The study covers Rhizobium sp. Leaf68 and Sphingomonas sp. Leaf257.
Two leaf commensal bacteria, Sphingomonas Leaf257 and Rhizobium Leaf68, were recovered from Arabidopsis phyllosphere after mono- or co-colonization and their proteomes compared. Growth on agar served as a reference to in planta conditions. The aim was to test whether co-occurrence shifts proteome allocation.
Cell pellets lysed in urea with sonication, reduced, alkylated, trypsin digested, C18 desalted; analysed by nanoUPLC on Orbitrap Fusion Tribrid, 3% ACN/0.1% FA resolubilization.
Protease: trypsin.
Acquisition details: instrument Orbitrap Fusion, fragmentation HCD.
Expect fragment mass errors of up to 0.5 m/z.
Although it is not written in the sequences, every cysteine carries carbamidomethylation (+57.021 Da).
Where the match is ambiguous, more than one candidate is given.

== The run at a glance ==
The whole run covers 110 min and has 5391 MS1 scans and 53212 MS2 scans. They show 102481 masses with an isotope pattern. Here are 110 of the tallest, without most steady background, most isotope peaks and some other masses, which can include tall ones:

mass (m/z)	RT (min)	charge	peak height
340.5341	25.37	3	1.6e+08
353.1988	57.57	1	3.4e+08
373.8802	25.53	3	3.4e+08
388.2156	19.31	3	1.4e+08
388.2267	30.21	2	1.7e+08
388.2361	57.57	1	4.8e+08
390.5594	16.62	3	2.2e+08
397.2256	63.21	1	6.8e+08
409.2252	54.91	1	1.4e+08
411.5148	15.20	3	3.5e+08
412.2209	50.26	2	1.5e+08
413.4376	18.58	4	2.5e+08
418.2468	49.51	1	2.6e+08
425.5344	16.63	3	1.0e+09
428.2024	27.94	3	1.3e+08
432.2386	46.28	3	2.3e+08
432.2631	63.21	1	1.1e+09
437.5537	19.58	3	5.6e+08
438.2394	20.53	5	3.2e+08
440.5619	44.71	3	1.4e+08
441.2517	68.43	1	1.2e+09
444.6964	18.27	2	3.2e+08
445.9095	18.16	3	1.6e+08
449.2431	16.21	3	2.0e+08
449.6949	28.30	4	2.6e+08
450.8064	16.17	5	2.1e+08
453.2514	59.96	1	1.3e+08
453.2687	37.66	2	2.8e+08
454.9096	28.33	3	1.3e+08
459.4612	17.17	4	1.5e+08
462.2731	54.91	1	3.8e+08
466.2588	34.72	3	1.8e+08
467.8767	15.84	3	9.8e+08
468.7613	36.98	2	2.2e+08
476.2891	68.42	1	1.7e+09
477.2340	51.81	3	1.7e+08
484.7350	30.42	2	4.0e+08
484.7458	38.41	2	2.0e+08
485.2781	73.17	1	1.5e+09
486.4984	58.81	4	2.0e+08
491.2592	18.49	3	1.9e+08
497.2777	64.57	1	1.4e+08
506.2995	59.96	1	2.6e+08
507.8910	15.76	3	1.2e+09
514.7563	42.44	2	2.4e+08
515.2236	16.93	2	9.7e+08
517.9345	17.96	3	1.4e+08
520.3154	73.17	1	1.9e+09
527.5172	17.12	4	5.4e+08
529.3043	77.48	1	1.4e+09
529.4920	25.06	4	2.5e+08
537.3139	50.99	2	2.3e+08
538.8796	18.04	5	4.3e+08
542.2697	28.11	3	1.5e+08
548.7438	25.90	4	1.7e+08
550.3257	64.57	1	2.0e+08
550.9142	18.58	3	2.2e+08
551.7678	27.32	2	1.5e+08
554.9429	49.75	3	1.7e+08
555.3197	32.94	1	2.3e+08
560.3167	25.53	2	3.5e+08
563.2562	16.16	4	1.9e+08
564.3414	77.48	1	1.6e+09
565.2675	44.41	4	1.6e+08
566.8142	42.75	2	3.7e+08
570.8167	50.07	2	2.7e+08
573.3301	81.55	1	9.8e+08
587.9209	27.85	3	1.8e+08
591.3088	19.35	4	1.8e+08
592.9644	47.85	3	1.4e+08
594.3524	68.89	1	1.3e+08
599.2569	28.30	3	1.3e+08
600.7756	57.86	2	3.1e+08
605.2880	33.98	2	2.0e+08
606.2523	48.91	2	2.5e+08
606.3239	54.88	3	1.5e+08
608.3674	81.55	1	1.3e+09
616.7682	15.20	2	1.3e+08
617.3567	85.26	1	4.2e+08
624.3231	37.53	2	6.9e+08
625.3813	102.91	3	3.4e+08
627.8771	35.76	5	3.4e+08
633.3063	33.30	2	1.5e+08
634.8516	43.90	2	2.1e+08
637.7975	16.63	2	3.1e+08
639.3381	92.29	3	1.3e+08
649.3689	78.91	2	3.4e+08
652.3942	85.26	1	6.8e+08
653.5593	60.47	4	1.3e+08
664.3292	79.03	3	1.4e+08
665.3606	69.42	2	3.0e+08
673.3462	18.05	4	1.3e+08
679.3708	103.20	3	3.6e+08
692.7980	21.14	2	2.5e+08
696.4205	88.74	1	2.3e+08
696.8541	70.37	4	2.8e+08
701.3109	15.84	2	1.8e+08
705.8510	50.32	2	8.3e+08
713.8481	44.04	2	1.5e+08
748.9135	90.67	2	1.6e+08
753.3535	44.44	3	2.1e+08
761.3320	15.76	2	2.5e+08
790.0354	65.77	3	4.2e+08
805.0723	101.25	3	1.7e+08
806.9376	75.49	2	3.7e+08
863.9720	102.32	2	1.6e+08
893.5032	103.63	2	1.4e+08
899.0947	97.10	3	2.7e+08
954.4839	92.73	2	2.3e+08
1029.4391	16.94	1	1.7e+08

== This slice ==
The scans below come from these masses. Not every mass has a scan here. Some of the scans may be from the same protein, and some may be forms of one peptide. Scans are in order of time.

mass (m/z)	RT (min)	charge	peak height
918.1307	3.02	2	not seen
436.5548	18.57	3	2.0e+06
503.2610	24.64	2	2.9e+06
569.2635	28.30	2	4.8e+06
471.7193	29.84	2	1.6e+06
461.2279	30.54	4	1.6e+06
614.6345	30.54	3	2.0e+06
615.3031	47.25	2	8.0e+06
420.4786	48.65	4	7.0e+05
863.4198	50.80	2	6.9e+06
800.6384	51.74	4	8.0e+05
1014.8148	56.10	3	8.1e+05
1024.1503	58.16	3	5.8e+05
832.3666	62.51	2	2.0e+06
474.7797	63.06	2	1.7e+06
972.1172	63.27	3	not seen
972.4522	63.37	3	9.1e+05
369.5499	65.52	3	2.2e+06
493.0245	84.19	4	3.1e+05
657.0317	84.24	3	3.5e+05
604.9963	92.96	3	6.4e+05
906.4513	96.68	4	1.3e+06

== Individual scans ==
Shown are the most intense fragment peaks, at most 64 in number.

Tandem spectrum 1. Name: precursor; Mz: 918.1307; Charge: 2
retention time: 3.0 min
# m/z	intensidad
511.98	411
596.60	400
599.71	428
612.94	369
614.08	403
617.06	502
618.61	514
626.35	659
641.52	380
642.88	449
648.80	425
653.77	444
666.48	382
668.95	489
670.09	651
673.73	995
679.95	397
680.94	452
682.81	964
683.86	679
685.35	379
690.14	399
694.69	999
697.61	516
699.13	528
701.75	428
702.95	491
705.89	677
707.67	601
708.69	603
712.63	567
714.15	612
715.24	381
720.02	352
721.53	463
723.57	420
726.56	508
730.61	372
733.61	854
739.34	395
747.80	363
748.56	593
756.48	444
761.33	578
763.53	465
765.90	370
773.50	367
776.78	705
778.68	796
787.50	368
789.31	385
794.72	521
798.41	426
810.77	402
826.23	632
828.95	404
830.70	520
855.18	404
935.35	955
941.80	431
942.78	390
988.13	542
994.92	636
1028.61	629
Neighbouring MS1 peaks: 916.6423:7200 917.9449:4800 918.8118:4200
Identified fragments: -
Putative IDs: unassigned

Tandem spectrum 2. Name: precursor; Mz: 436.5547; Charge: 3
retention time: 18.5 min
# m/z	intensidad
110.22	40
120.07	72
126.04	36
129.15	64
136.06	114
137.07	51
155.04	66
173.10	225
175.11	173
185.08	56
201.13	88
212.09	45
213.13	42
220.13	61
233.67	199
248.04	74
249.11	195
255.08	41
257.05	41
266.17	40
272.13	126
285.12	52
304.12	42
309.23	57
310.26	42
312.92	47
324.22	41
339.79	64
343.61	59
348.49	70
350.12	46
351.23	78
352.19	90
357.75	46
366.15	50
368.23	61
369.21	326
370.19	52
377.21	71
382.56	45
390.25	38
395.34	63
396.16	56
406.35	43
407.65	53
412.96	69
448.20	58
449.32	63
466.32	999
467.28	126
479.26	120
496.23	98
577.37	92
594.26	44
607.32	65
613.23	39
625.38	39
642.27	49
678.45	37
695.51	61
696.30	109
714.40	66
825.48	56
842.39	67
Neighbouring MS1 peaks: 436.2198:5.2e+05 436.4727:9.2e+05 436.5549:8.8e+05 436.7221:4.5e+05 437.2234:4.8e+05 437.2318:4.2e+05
Identified fragments:
y1: 175.11
y2: 272.13
y3: 369.21
y4: 466.32
y5: 594.26
b2: 201.13
b5: 613.23
b6: 714.40
b6^2+: 357.75
y3-H2O: 351.23
y3-NH3: 352.19
y5-NH3: 577.37
b6-H2O: 696.30
a2: 173.10
b4^2+ or y4^2+: 233.67
Imm-F: 120.07
y3 iso1: 370.19
y4 iso1: 467.28
Putative IDs:
1. AEQHFTQPPPR | almost certain
Source protein: DNA topoisomerase 1 (topA, A0ABU5LTK6, Sphingomonas sanguinis)

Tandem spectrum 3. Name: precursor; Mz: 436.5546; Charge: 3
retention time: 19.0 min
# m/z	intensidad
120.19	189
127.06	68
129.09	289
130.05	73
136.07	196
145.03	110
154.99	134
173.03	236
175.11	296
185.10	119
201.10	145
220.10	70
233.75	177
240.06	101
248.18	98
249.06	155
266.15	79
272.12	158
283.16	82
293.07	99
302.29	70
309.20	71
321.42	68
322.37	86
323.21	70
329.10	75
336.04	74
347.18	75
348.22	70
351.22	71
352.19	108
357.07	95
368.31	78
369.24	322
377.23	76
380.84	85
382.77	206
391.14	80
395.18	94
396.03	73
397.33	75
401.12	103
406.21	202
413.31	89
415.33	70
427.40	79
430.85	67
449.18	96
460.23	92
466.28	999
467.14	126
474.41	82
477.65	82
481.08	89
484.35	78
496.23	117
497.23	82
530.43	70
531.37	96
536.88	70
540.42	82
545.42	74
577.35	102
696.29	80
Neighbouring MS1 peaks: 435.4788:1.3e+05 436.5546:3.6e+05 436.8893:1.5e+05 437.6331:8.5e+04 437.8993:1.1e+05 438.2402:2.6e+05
Same precursor as scan 2. Recurring here: that scan's b2, y1, y2, y3 and y4.
Identified fragments:
y1: 175.11
y2: 272.12
y3: 369.24
y3^2+: 185.10
y4: 466.28
b2: 201.10
b3: 329.10
y3-H2O: 351.22
y3-NH3: 352.19
y5-NH3: 577.35
b6-H2O: 696.29
b4^2+ or y4^2+: 233.75
b4-NH3 or y4-NH3: 449.18
Imm-F: 120.19
y4 iso1: 467.14
Putative IDs:
1. AEQHFTQPPPR | almost certain
Source protein: DNA topoisomerase 1 (topA, A0ABU5LTK6, Sphingomonas sanguinis)

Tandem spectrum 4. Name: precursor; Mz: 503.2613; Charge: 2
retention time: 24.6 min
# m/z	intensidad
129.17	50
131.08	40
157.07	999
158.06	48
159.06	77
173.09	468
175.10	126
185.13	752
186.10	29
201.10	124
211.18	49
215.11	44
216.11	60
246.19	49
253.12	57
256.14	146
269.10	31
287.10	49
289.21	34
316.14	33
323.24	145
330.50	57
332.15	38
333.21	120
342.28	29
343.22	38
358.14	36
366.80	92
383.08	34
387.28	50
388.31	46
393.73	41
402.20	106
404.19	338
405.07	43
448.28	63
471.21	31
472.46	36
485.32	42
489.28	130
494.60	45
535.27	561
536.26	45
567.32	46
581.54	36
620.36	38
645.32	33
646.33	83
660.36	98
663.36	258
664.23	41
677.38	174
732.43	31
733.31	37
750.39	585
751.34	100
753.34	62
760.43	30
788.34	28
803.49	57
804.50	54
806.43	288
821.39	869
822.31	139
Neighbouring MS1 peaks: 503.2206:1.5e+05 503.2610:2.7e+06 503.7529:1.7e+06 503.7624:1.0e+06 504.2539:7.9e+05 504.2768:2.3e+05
Identified fragments:
y1: 175.10
y2: 246.19
y3: 333.21
y4: 404.19
y5: 535.27
y6: 663.36
y6^2+: 332.15
y7: 750.39
y8: 821.39
b2: 185.13
b3: 256.14
b4: 343.22
b5: 471.21
b8: 760.43
y3-NH3: 316.14
y4-NH3: 387.28
y6-NH3: 646.33
y6-H2O^2+: 323.24
y7-NH3: 733.31
y7-H2O^2+: 366.80
y8-H2O^2+: 402.20
a2 or y1-H2O: 157.07
y4 iso1: 405.07
y5 iso1: 536.26
y6 iso1: 664.23
y7 iso1: 751.34
y8 iso1: 822.31
Putative IDs:
1. ALASQMASAR | almost certain
Source protein: DNA topoisomerase 1 (topA, A0ABU5LTK6, Sphingomonas sanguinis)

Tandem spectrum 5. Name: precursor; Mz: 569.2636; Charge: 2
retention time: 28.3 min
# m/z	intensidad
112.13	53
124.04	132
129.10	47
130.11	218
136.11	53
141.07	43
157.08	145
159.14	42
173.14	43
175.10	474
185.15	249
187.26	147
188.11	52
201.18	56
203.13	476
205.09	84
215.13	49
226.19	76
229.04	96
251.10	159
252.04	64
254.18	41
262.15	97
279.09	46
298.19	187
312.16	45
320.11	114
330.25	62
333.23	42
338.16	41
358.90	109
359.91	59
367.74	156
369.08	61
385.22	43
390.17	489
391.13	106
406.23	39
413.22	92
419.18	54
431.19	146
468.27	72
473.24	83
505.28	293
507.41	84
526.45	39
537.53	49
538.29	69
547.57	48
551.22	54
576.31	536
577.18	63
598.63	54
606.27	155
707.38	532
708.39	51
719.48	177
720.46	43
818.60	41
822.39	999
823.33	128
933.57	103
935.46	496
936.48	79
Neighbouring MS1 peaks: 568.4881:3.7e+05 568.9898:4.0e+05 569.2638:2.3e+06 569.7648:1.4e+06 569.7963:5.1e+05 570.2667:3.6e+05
Identified fragments:
y3: 333.23
y4: 390.17
y5: 505.28
y6: 576.31
y7: 707.38
y8: 822.39
y9: 935.46
y9^2+: 468.27
b2: 203.13
b4: 431.19
y1-H2O: 157.08
y2-NH3: 215.13
b2-H2O: 185.15
b3-H2O: 298.19
b4-H2O: 413.22
y1 or a2: 175.10
y4 iso1: 391.13
y6 iso1: 577.18
y7 iso1: 708.39
y8 iso1: 823.33
y9 iso1: 936.48
Putative IDs:
1. TTIDMADGTGR | almost certain
Source protein: DNA topoisomerase 1 (topA, A0ABU5LTK6, Sphingomonas sanguinis)

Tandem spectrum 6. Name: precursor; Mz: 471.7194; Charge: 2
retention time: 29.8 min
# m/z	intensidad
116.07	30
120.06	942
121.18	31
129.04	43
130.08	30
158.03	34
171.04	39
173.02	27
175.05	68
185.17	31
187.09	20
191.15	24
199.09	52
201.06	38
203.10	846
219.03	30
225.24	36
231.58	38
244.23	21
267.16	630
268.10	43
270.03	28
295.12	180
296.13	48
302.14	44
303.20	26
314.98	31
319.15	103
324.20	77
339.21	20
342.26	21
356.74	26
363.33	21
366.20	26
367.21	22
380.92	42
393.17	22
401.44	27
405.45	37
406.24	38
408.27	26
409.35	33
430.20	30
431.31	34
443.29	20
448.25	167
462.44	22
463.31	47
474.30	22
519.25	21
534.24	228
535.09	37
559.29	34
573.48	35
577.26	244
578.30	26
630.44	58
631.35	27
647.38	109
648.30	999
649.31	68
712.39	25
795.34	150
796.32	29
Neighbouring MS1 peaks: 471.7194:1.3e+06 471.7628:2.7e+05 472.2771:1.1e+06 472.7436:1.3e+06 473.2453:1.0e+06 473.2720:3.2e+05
Identified fragments:
y1: 175.05
y3: 319.15
y4: 448.25
y5: 577.26
y6: 648.30
y7: 795.34
b2: 295.12
b3: 366.20
y1-NH3: 158.03
y3-NH3: 302.14
y4-H2O: 430.20
y5-H2O: 559.29
a2: 267.16
y5 iso1: 578.30
y6 iso1: 649.31
y7 iso1: 796.32
Putative IDs:
1. FFAEESGR | almost certain
Source protein: DNA topoisomerase 1 (topA, A0ABU5LTK6, Sphingomonas sanguinis)

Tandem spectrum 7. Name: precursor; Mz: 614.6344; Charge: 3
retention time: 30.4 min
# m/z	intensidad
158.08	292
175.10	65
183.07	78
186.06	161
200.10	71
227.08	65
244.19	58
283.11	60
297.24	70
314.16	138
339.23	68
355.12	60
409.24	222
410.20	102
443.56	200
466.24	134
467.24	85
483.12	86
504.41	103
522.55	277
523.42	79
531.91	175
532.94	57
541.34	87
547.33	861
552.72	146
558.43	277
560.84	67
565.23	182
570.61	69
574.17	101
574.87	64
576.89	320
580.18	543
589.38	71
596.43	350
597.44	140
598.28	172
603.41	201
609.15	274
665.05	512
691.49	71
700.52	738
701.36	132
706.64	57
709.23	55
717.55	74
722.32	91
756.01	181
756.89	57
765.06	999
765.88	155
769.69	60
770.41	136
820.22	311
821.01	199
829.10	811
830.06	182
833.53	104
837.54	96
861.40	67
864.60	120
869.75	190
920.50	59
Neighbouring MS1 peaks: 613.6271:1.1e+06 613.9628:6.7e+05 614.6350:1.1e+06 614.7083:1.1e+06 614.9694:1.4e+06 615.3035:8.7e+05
Identified fragments:
y1: 175.10
y3: 409.24
y6: 722.32
y9^2+: 531.91
y9^3+: 355.12
y10^2+: 596.43
y11^2+: 665.05
y12^2+: 700.52
y13^2+: 765.06
y14^2+: 829.10
y15^2+: 864.60
y15^3+: 576.89
b2: 186.06
b3: 314.16
b9^2+: 483.12
b10^2+: 560.84
b13^2+: 717.55
y2-H2O: 244.19
y7-NH3: 861.40
y12-H2O^2+: 691.49
y13-H2O^2+: 756.01
b3-NH3: 297.24
a2 or y1-NH3: 158.08
Putative IDs:
1. NAQEAHEAIRPTDFSR | almost certain
Source protein: DNA topoisomerase 1 (topA, A0ABU5LTK6, Sphingomonas sanguinis)

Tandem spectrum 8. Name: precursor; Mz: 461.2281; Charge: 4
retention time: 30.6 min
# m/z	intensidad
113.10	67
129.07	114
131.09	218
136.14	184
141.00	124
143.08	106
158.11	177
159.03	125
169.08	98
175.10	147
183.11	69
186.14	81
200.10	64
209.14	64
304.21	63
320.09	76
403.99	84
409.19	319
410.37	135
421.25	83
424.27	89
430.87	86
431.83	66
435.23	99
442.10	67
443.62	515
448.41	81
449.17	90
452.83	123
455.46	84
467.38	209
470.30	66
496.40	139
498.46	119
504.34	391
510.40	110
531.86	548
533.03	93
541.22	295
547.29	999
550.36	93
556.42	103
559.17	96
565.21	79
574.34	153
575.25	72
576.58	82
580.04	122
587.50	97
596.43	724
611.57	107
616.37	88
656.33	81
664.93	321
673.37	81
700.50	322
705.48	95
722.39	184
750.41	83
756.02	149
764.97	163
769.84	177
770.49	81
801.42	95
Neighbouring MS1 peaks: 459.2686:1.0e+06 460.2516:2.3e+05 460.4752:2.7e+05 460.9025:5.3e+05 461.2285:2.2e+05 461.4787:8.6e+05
Same neutral mass as scan 7, at another charge and at about the same time. Shared peaks include scan 7's y1, y3, y6, y9^2+, y10^2+, y11^2+, y12^2+ and y13^2+.
Identified fragments:
y1: 175.10
y3: 409.19
y6: 722.39
y8^2+: 496.40
y9^2+: 531.86
y10^2+: 596.43
y11^2+: 664.93
y11^3+: 443.62
y12^2+: 700.50
y13^2+: 764.97
b2: 186.14
b2-NH3: 169.08
a2 or y1-NH3: 158.11
Putative IDs:
1. NAQEAHEAIRPTDFSR | almost certain
Source protein: DNA topoisomerase 1 (topA, A0ABU5LTK6, Sphingomonas sanguinis)

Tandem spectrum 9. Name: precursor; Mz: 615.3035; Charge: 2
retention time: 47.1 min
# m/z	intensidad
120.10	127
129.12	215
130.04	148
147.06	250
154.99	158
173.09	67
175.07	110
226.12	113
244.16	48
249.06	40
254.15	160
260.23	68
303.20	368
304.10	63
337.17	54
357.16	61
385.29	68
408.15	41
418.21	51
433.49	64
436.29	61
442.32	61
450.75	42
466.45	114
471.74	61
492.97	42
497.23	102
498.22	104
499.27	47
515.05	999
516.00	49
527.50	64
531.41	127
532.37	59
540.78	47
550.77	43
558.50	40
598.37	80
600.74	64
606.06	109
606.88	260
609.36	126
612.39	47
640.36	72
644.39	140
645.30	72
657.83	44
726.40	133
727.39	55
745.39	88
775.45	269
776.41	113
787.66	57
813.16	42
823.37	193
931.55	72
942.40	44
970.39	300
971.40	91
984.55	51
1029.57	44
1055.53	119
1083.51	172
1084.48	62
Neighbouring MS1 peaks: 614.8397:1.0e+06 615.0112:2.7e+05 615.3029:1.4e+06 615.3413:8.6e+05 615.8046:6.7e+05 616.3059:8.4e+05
Identified fragments: -
Putative IDs: unassigned

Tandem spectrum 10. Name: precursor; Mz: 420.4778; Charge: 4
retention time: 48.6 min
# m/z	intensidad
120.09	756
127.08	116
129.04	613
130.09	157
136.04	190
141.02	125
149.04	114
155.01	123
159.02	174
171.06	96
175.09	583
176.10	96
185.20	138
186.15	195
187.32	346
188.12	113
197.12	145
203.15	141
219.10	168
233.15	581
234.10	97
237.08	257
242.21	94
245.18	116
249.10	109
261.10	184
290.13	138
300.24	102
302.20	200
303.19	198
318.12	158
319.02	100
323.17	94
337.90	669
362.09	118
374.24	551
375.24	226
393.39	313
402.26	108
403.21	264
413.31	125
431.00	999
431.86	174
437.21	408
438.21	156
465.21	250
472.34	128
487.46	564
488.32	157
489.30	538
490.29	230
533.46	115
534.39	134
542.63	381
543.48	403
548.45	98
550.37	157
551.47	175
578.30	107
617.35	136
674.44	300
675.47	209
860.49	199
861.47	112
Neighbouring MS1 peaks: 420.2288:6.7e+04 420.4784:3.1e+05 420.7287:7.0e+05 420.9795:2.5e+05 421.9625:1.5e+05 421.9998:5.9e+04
Identified fragments:
y1: 175.09
y2: 303.19
y3: 374.24
y4: 489.30
y4^2+: 245.18
y5: 617.35
y6: 674.44
y6^2+: 337.90
y7^2+: 402.26
y8: 860.49
y8^2+: 431.00
y9^2+: 487.46
y10^2+: 551.47
b3: 302.20
b4: 465.21
b5: 578.30
Imm-F: 120.09
Imm-Y: 136.04
y4 iso1: 490.29
y8 iso1: 861.47
Putative IDs:
1. FGPYIQLGEGKDAKR | almost certain
Source protein: DNA topoisomerase 1 (topA, A0ABU5LTK6, Sphingomonas sanguinis)

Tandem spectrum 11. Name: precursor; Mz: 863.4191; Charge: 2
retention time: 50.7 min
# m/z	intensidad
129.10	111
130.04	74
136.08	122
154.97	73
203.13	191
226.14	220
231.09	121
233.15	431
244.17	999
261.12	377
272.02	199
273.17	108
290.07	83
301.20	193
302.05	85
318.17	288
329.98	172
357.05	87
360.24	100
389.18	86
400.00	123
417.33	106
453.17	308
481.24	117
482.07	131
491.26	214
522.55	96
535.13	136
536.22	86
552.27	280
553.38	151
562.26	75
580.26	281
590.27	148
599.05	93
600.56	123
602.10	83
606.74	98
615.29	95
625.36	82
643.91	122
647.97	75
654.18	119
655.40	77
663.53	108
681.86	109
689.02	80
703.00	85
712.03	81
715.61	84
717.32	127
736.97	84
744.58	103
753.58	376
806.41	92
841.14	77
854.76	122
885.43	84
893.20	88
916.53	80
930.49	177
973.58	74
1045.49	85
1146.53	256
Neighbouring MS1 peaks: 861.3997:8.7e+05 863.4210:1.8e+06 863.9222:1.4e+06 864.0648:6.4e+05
Identified fragments:
y2: 244.17
y9: 930.49
y10: 1045.49
y11: 1146.53
y14^2+: 753.58
b3: 318.17
b4: 481.24
b5: 580.26
y1-H2O: 129.10
y2-H2O: 226.14
y6-H2O: 625.36
b2-H2O: 203.13
b5-H2O: 562.26
a3: 290.07
a4: 453.17
a5: 552.27
Putative IDs:
1. YGPYVTDGETNATIPK | almost certain
Source protein: DNA topoisomerase 1 (topA, A0ABU5LTK6, Sphingomonas sanguinis)

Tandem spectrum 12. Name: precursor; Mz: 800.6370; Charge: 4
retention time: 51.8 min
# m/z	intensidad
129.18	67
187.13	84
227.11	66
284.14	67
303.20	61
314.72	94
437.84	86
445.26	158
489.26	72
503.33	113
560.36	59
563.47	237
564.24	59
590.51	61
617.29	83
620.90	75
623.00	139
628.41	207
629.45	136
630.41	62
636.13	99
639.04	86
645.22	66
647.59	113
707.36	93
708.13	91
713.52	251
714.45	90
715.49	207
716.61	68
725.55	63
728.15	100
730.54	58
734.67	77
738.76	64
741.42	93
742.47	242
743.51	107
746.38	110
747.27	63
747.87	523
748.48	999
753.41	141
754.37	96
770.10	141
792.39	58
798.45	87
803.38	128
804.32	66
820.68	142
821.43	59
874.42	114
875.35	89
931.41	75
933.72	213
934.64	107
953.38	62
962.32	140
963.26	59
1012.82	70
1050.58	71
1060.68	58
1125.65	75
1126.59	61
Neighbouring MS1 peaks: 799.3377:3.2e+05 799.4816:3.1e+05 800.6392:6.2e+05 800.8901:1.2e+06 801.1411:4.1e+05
Identified fragments:
y2: 303.20
y5: 628.41
y5^2+: 314.72
y6: 741.42
y7: 798.45
y10: 1125.65
y10^2+: 563.47
y11^2+: 620.90
y13^2+: 713.52
y15^2+: 820.68
y17^2+: 933.72
y17^3+: 623.00
y18^2+: 962.32
b4: 503.33
b5: 560.36
b6: 617.29
b7: 746.38
b8: 803.38
b9: 874.42
b9^2+: 437.84
b10: 931.41
b13^2+: 639.04
b7 iso1: 747.27
b8 iso1: 804.32
y10 iso1: 1126.59
Putative IDs:
1. RFAQGGEGAGEDTGPETLGQDPETGLPVERK selected as M+1 | more likely than not
2. RFAQGGEGAGEDTGPETLGQ[+0.9840]DPETGLPVERK | less likely
Source protein: DNA topoisomerase 1 (topA, A0ABU5LTK6, Sphingomonas sanguinis)

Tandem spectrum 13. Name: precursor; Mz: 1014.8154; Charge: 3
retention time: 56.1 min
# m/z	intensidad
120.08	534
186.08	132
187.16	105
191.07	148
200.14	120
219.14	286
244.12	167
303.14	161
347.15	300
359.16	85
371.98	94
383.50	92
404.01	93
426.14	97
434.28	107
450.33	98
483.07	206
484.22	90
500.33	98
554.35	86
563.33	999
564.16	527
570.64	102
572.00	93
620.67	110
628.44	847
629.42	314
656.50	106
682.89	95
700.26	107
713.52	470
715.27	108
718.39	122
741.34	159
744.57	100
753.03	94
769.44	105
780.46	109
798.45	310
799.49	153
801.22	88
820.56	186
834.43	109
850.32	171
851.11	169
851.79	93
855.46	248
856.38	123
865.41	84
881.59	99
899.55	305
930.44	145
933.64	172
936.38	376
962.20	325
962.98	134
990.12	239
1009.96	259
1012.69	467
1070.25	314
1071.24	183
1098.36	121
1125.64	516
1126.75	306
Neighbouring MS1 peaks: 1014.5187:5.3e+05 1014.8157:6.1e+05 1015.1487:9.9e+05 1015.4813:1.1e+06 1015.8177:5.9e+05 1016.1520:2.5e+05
Identified fragments:
y2: 303.14
y5: 628.44
y6: 741.34
y7: 798.45
y8: 899.55
y8^2+: 450.33
y10: 1125.64
y10^2+: 563.33
y13^2+: 713.52
y15^2+: 820.56
y17^2+: 933.64
y18^2+: 962.20
y19^2+: 1012.69
y20^2+: 1070.25
b2: 219.14
b3: 347.15
b8: 718.39
b16^2+: 753.03
y7-H2O: 780.46
b8-H2O: 700.26
a2: 191.07
Imm-F: 120.08
y5 iso1: 629.42
y7 iso1: 799.49
y10 iso1: 1126.75
Putative IDs:
1. FAQGGEGAGEDTGPETLGQDPETGLPVERK | almost certain
Source protein: DNA topoisomerase 1 (topA, A0ABU5LTK6, Sphingomonas sanguinis)

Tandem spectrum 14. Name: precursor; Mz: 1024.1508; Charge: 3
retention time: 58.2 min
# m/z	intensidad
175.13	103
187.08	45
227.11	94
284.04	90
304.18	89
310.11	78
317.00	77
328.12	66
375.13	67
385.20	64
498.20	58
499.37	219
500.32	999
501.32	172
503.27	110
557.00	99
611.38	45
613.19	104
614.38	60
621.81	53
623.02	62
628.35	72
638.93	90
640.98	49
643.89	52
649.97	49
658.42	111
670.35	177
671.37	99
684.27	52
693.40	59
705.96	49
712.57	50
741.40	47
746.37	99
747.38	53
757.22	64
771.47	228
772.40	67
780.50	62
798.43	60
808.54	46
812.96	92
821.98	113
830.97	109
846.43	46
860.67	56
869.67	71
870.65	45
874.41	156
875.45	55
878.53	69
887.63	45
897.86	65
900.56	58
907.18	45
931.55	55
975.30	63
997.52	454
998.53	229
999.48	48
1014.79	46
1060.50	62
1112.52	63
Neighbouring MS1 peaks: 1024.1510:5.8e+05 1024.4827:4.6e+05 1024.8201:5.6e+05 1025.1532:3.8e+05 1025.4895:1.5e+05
Identified fragments:
y1: 175.13
y4: 500.32
y6: 670.35
y7: 771.47
y8: 900.56
y9: 997.52
y9^2+: 499.37
y10: 1112.52
y10^2+: 557.00
y13^2+: 705.96
y16^2+: 869.67
y17^2+: 897.86
b3: 375.13
b4: 503.27
b7: 746.37
b9: 874.41
b10: 931.55
b11: 1060.50
b13^2+: 638.93
b16^2+: 780.50
b17^2+: 830.97
b18^2+: 887.63
y3-H2O: 385.20
b14-H2O^2+: 658.42
b17-H2O^2+: 821.98
a9: 846.43
y2 or b2: 304.18
y4 iso1: 501.32
y6 iso1: 671.37
b7 iso1: 747.38
y7 iso1: 772.40
b9 iso1: 875.45
y9 iso1: 998.53
Putative IDs:
1. RFAQGGEGAGEDTGPETLGQDPETGLPVER | almost certain
Source protein: DNA topoisomerase 1 (topA, A0ABU5LTK6, Sphingomonas sanguinis)

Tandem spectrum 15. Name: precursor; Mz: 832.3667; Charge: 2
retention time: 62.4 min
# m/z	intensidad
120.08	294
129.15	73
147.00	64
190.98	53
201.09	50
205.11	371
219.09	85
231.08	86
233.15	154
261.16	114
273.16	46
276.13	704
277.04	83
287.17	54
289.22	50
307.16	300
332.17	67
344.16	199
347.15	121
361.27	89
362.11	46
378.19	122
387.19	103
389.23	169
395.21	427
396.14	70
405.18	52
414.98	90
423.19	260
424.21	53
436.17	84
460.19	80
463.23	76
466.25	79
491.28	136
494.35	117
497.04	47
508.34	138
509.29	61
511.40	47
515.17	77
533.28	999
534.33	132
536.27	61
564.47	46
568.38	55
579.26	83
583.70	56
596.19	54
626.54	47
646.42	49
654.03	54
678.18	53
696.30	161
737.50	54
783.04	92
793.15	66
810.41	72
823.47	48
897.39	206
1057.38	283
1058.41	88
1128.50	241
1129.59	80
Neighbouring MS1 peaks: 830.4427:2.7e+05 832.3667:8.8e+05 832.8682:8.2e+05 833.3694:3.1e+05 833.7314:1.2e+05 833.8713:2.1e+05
Identified fragments:
y1: 147.00
y2: 307.16
y3: 436.17
y4: 533.28
y5: 696.30
y6: 810.41
y7: 897.39
y8: 1057.38
y9: 1128.50
b2: 205.11
b3: 276.13
b4: 423.19
b5: 536.27
y1-H2O: 129.15
y2-H2O: 289.22
y4-H2O: 515.17
b4-H2O: 405.18
a4: 395.21
a5: 508.34
a6: 579.26
parent-H2O^2+: 823.47
b4 iso1: 424.21
y4 iso1: 534.33
y8 iso1: 1058.41
y9 iso1: 1129.59
Putative IDs:
1. FGAFIACSNYPECK | almost certain
Source protein: DNA topoisomerase 1 (topA, A0ABU5LTK6, Sphingomonas sanguinis)

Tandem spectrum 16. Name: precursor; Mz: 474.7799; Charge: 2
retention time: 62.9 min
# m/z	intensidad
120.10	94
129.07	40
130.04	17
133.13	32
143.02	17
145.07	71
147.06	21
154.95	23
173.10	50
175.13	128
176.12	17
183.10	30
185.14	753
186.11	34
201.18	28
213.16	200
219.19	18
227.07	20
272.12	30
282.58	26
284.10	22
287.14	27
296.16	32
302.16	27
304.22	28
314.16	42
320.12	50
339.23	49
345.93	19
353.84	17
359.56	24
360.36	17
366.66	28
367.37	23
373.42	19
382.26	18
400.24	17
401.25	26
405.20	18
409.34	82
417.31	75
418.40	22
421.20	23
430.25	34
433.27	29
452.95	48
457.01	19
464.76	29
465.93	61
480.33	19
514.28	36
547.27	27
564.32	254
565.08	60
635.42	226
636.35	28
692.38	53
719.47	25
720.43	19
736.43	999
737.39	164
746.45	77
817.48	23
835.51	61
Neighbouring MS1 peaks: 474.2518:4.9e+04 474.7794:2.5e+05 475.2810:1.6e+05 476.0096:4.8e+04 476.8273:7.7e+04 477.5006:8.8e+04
Identified fragments:
y1: 175.13
y2: 304.22
y3: 417.31
y4: 564.32
y5: 635.42
y6: 736.43
y7: 835.51
b2: 213.16
b3: 314.16
y2-NH3: 287.14
y4-NH3: 547.27
y6-NH3: 719.47
y7-H2O: 817.48
y7-H2O^2+: 409.34
b3-H2O: 296.16
b5-H2O: 514.28
a2: 185.14
a7: 746.45
Imm-F: 120.10
y5 iso1: 636.35
y6 iso1: 737.39
Putative IDs:
1. LVTAFLER | almost certain
Source protein: DNA topoisomerase 1 (topA, A0ABU5LTK6, Sphingomonas sanguinis)

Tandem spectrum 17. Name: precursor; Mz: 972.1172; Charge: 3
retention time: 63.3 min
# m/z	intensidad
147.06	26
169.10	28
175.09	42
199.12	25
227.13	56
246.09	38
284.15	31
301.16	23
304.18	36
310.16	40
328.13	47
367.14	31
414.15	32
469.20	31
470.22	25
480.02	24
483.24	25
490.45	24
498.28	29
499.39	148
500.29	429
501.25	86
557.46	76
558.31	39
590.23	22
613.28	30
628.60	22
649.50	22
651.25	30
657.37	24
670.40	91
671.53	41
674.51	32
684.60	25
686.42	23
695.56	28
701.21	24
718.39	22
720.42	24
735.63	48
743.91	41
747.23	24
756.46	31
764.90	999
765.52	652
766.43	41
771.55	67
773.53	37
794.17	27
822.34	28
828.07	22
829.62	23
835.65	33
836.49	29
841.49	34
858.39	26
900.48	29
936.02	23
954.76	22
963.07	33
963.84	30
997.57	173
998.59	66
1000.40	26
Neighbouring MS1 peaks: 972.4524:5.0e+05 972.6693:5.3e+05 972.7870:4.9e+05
Relative to scan 13, this peptide measures about 128.09 Da lighter. Shared peaks include that scan's b8. Shifted by that mass: that scan's y2 to 175.09 (y1 here), y5 to 500.29 (y4 here), y6 to 613.28 (y5 here), y7 to 670.40 (y6 here), y8 to 771.55 (y7 here).
Identified fragments:
y1: 175.09
y2: 304.18
y4: 500.29
y5: 613.28
y6: 670.40
y7: 771.55
y8: 900.48
y9: 997.57
y9^2+: 499.39
y14^2+: 756.46
b6: 590.23
b8: 718.39
y4-NH3: 483.24
y4 iso1: 501.25
y6 iso1: 671.53
y9 iso1: 998.59
Putative IDs:
1. FAQGGEGAGEDTGPETLGQDPETGLPVER | highly likely
Source protein: DNA topoisomerase 1 (topA, A0ABU5LTK6, Sphingomonas sanguinis)

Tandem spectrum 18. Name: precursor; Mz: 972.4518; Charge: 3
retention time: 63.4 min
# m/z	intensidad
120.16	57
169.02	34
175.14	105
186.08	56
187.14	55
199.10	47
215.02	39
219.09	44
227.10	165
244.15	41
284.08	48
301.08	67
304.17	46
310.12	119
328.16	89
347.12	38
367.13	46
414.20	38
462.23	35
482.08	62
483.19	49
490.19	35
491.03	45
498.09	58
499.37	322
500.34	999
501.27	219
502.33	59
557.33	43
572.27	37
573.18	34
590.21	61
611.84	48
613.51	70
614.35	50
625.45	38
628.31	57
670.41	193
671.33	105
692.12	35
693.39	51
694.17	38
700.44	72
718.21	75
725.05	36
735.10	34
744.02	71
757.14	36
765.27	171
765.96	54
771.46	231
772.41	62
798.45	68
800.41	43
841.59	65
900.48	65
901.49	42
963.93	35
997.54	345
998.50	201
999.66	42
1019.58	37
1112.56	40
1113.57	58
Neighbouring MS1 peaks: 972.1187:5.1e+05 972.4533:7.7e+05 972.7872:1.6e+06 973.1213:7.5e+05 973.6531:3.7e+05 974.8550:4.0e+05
Identified fragments:
y1: 175.14
y2: 304.17
y4: 500.34
y5: 613.51
y6: 670.41
y7: 771.46
y8: 900.48
y9: 997.54
y9^2+: 499.37
y10: 1112.56
b2: 219.09
b3: 347.12
b6: 590.21
b6-H2O: 572.27
y4 iso1: 501.27
y6 iso1: 671.33
y7 iso1: 772.41
y8 iso1: 901.49
y9 iso1: 998.50
Putative IDs:
1. FAQGGEGAGEDTGPETLGQDPETGLPVER selected as M+1 | almost certain
Source protein: DNA topoisomerase 1 (topA, A0ABU5LTK6, Sphingomonas sanguinis)

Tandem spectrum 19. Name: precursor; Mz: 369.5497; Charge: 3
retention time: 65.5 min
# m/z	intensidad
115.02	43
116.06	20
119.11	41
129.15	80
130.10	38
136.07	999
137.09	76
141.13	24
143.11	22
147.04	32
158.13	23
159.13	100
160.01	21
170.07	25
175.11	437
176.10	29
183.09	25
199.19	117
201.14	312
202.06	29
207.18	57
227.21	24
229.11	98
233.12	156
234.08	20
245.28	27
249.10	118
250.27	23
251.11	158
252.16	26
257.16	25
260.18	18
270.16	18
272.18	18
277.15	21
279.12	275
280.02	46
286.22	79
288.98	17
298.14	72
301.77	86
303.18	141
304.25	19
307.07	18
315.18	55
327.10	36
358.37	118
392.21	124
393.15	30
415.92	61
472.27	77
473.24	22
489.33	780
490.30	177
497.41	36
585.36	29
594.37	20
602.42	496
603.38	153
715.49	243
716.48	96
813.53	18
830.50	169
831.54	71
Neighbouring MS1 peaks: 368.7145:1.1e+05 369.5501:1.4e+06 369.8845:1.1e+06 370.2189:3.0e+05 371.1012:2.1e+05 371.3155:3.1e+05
Identified fragments:
y1: 175.11
y2: 303.18
y3: 489.33
y4: 602.42
y4^2+: 301.77
y5: 715.49
y5^2+: 358.37
y6: 830.50
y6^2+: 415.92
y7^2+: 497.41
b2: 277.15
b3: 392.21
y1-NH3: 158.13
y2-NH3: 286.22
y3-NH3: 472.27
y4-NH3: 585.36
a2: 249.10
Imm-Y: 136.07
Imm-W: 159.13
b3 iso1: 393.15
y3-NH3 iso1: 473.24
y3 iso1: 490.30
y4 iso1: 603.38
y5 iso1: 716.48
y6 iso1: 831.54
Putative IDs:
1. LYDLIWKR | almost certain
Source protein: DNA topoisomerase 1 (topA, A0ABU5LTK6, Sphingomonas sanguinis)

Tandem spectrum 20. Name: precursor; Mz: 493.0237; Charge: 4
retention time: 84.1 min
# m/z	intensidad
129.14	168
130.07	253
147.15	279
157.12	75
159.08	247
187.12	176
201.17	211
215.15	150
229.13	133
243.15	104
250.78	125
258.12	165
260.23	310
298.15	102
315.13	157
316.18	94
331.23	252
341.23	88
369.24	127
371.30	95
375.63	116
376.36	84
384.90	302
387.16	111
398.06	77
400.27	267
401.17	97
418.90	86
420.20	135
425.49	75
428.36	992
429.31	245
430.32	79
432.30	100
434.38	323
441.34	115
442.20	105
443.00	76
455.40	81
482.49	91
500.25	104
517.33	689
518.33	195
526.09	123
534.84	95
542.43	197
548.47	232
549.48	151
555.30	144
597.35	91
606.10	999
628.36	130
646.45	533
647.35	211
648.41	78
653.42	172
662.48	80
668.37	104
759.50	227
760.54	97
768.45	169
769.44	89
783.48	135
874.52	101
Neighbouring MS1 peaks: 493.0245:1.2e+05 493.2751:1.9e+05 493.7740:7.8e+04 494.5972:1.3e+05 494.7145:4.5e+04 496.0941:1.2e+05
Identified fragments:
y1: 147.15
y2: 260.23
y3: 331.23
y4: 517.33
y5: 646.45
y6: 759.50
y7: 874.52
b3: 315.13
b4: 428.36
b6: 653.42
b7: 768.45
b7^2+: 384.90
b8^2+: 434.38
b10^2+: 548.47
b11^2+: 606.10
b12^2+: 662.48
y1-NH3: 130.07
y2-NH3: 243.15
y5-H2O: 628.36
b3-NH3: 298.15
b8-H2O^2+: 425.49
a4: 400.27
a1 or y1-H2O: 129.14
Imm-W: 159.08
b4 iso1: 429.31
y4 iso1: 518.33
y5 iso1: 647.35
y6 iso1: 760.54
b7 iso1: 769.44
Putative IDs:
1. RASIPKDVDLDLEWALK | almost certain
Source protein: DNA topoisomerase 1 (topA, A0ABU5LTK6, Sphingomonas sanguinis)

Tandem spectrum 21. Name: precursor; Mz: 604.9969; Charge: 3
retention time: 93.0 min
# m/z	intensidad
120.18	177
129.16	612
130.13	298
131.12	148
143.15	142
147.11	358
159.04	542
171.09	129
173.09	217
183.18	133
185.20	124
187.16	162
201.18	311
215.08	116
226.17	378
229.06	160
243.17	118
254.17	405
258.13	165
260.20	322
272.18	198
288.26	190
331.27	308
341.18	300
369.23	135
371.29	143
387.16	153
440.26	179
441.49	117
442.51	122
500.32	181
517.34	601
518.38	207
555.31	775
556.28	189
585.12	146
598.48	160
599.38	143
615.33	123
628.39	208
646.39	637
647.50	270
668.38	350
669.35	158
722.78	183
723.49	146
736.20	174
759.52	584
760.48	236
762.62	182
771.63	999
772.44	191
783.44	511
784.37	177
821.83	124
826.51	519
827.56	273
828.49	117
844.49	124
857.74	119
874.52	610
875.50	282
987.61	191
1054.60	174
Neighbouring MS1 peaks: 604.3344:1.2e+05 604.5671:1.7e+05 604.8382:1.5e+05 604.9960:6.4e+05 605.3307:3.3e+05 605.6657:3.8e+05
Compared with scan 20, the neutral mass is about 156.10 Da lighter. Recurring here: scan 20's y1, y2, y3, y4, y5, y6 and y7. Moved by the same mass: that scan's b4 to 272.18 (b3 here).
Identified fragments:
y1: 147.11
y2: 260.20
y3: 331.27
y4: 517.34
y5: 646.39
y6: 759.52
y7: 874.52
y8: 987.61
y12^2+: 722.78
y13^2+: 771.63
b3: 272.18
b4: 369.23
b8: 826.51
b10: 1054.60
y1-H2O: 129.16
y2-NH3: 243.17
y4-NH3: 500.32
y5-H2O: 628.39
y13-H2O^2+: 762.62
b3-H2O: 254.17
y4 iso1: 518.38
y5 iso1: 647.50
y6 iso1: 760.48
b8 iso1: 827.56
y7 iso1: 875.50
Putative IDs:
1. ASIPKDVDLDLEWALK | almost certain
Source protein: DNA topoisomerase 1 (topA, A0ABU5LTK6, Sphingomonas sanguinis)

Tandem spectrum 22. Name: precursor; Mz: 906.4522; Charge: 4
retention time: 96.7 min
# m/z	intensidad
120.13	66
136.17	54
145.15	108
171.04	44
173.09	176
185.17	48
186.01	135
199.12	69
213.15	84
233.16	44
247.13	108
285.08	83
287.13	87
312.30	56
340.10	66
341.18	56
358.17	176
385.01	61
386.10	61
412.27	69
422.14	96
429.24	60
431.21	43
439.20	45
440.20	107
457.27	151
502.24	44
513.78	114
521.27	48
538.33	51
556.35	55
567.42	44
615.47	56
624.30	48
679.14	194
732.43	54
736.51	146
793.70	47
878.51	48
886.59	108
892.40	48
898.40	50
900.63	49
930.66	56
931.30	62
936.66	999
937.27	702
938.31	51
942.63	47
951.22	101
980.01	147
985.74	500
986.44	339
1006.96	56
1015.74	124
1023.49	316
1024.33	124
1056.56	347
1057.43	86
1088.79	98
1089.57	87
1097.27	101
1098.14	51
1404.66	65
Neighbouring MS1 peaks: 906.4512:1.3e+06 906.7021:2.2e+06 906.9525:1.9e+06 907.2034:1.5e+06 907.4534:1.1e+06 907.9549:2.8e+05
Identified fragments:
y8^2+: 513.78
y11^2+: 679.14
y12^2+: 736.51
y15^2+: 886.59
y16^2+: 951.22
y17^2+: 1015.74
y18^2+: 1097.27
y24^3+: 936.66
y25^3+: 985.74
y26^3+: 1023.49
y27^3+: 1056.56
b2: 173.09
b4: 358.17
b5: 457.27
b6: 556.35
b4-H2O: 340.10
b5-H2O: 439.20
b5-NH3: 440.20
b6-H2O: 538.33
a2: 145.15
a5: 429.24
Imm-F: 120.13
Imm-Y: 136.17
Putative IDs:
1. ATGQVVLFPGYLALYEEGQDDSQDEEARRLPR | almost certain
Source protein: DNA topoisomerase 1 (topA, A0ABU5LTK6, Sphingomonas sanguinis)

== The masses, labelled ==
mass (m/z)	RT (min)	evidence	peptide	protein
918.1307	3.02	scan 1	unknown	-
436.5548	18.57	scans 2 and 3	AEQHFTQPPPR	topA
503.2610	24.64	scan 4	ALASQMASAR	topA
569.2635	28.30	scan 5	TTIDMADGTGR	topA
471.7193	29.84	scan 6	FFAEESGR	topA
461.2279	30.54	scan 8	NAQEAHEAIRPTDFSR	topA
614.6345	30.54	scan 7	NAQEAHEAIRPTDFSR	topA
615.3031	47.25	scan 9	unknown	-
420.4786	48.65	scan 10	FGPYIQLGEGKDAKR	topA
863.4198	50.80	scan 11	YGPYVTDGETNATIPK	topA
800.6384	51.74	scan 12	RFAQGGEGAGEDTGPETLGQDPETGLPVERK selected as M+1 (modification uncertain)	topA
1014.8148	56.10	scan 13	FAQGGEGAGEDTGPETLGQDPETGLPVERK	topA
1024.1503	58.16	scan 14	RFAQGGEGAGEDTGPETLGQDPETGLPVER	topA
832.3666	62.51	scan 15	FGAFIACSNYPECK	topA
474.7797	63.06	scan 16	LVTAFLER	topA
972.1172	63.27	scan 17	FAQGGEGAGEDTGPETLGQDPETGLPVER	topA
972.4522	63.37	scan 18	FAQGGEGAGEDTGPETLGQDPETGLPVER selected as M+1	topA
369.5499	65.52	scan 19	LYDLIWKR	topA
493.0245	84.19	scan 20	RASIPKDVDLDLEWALK	topA
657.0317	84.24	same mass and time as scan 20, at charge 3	RASIPKDVDLDLEWALK	topA
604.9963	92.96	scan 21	ASIPKDVDLDLEWALK	topA
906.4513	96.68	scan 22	ATGQVVLFPGYLALYEEGQDDSQDEEARRLPR	topA

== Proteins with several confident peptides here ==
- Scans 2, 3, 4, 5, 6, 7, 8, 10, 11, 12, 13, 14, 15, 16, 17, 18, 19, 20, 21 and 22: 17 peptides of DNA topoisomerase 1 (topA, A0ABU5LTK6, Sphingomonas sanguinis). These scans cover residues 335-350, 361-378, 382-392, 397-428, 442-452, 493-508, 602-615, 619-649, 653-683 and 779-794 of its 869 residues.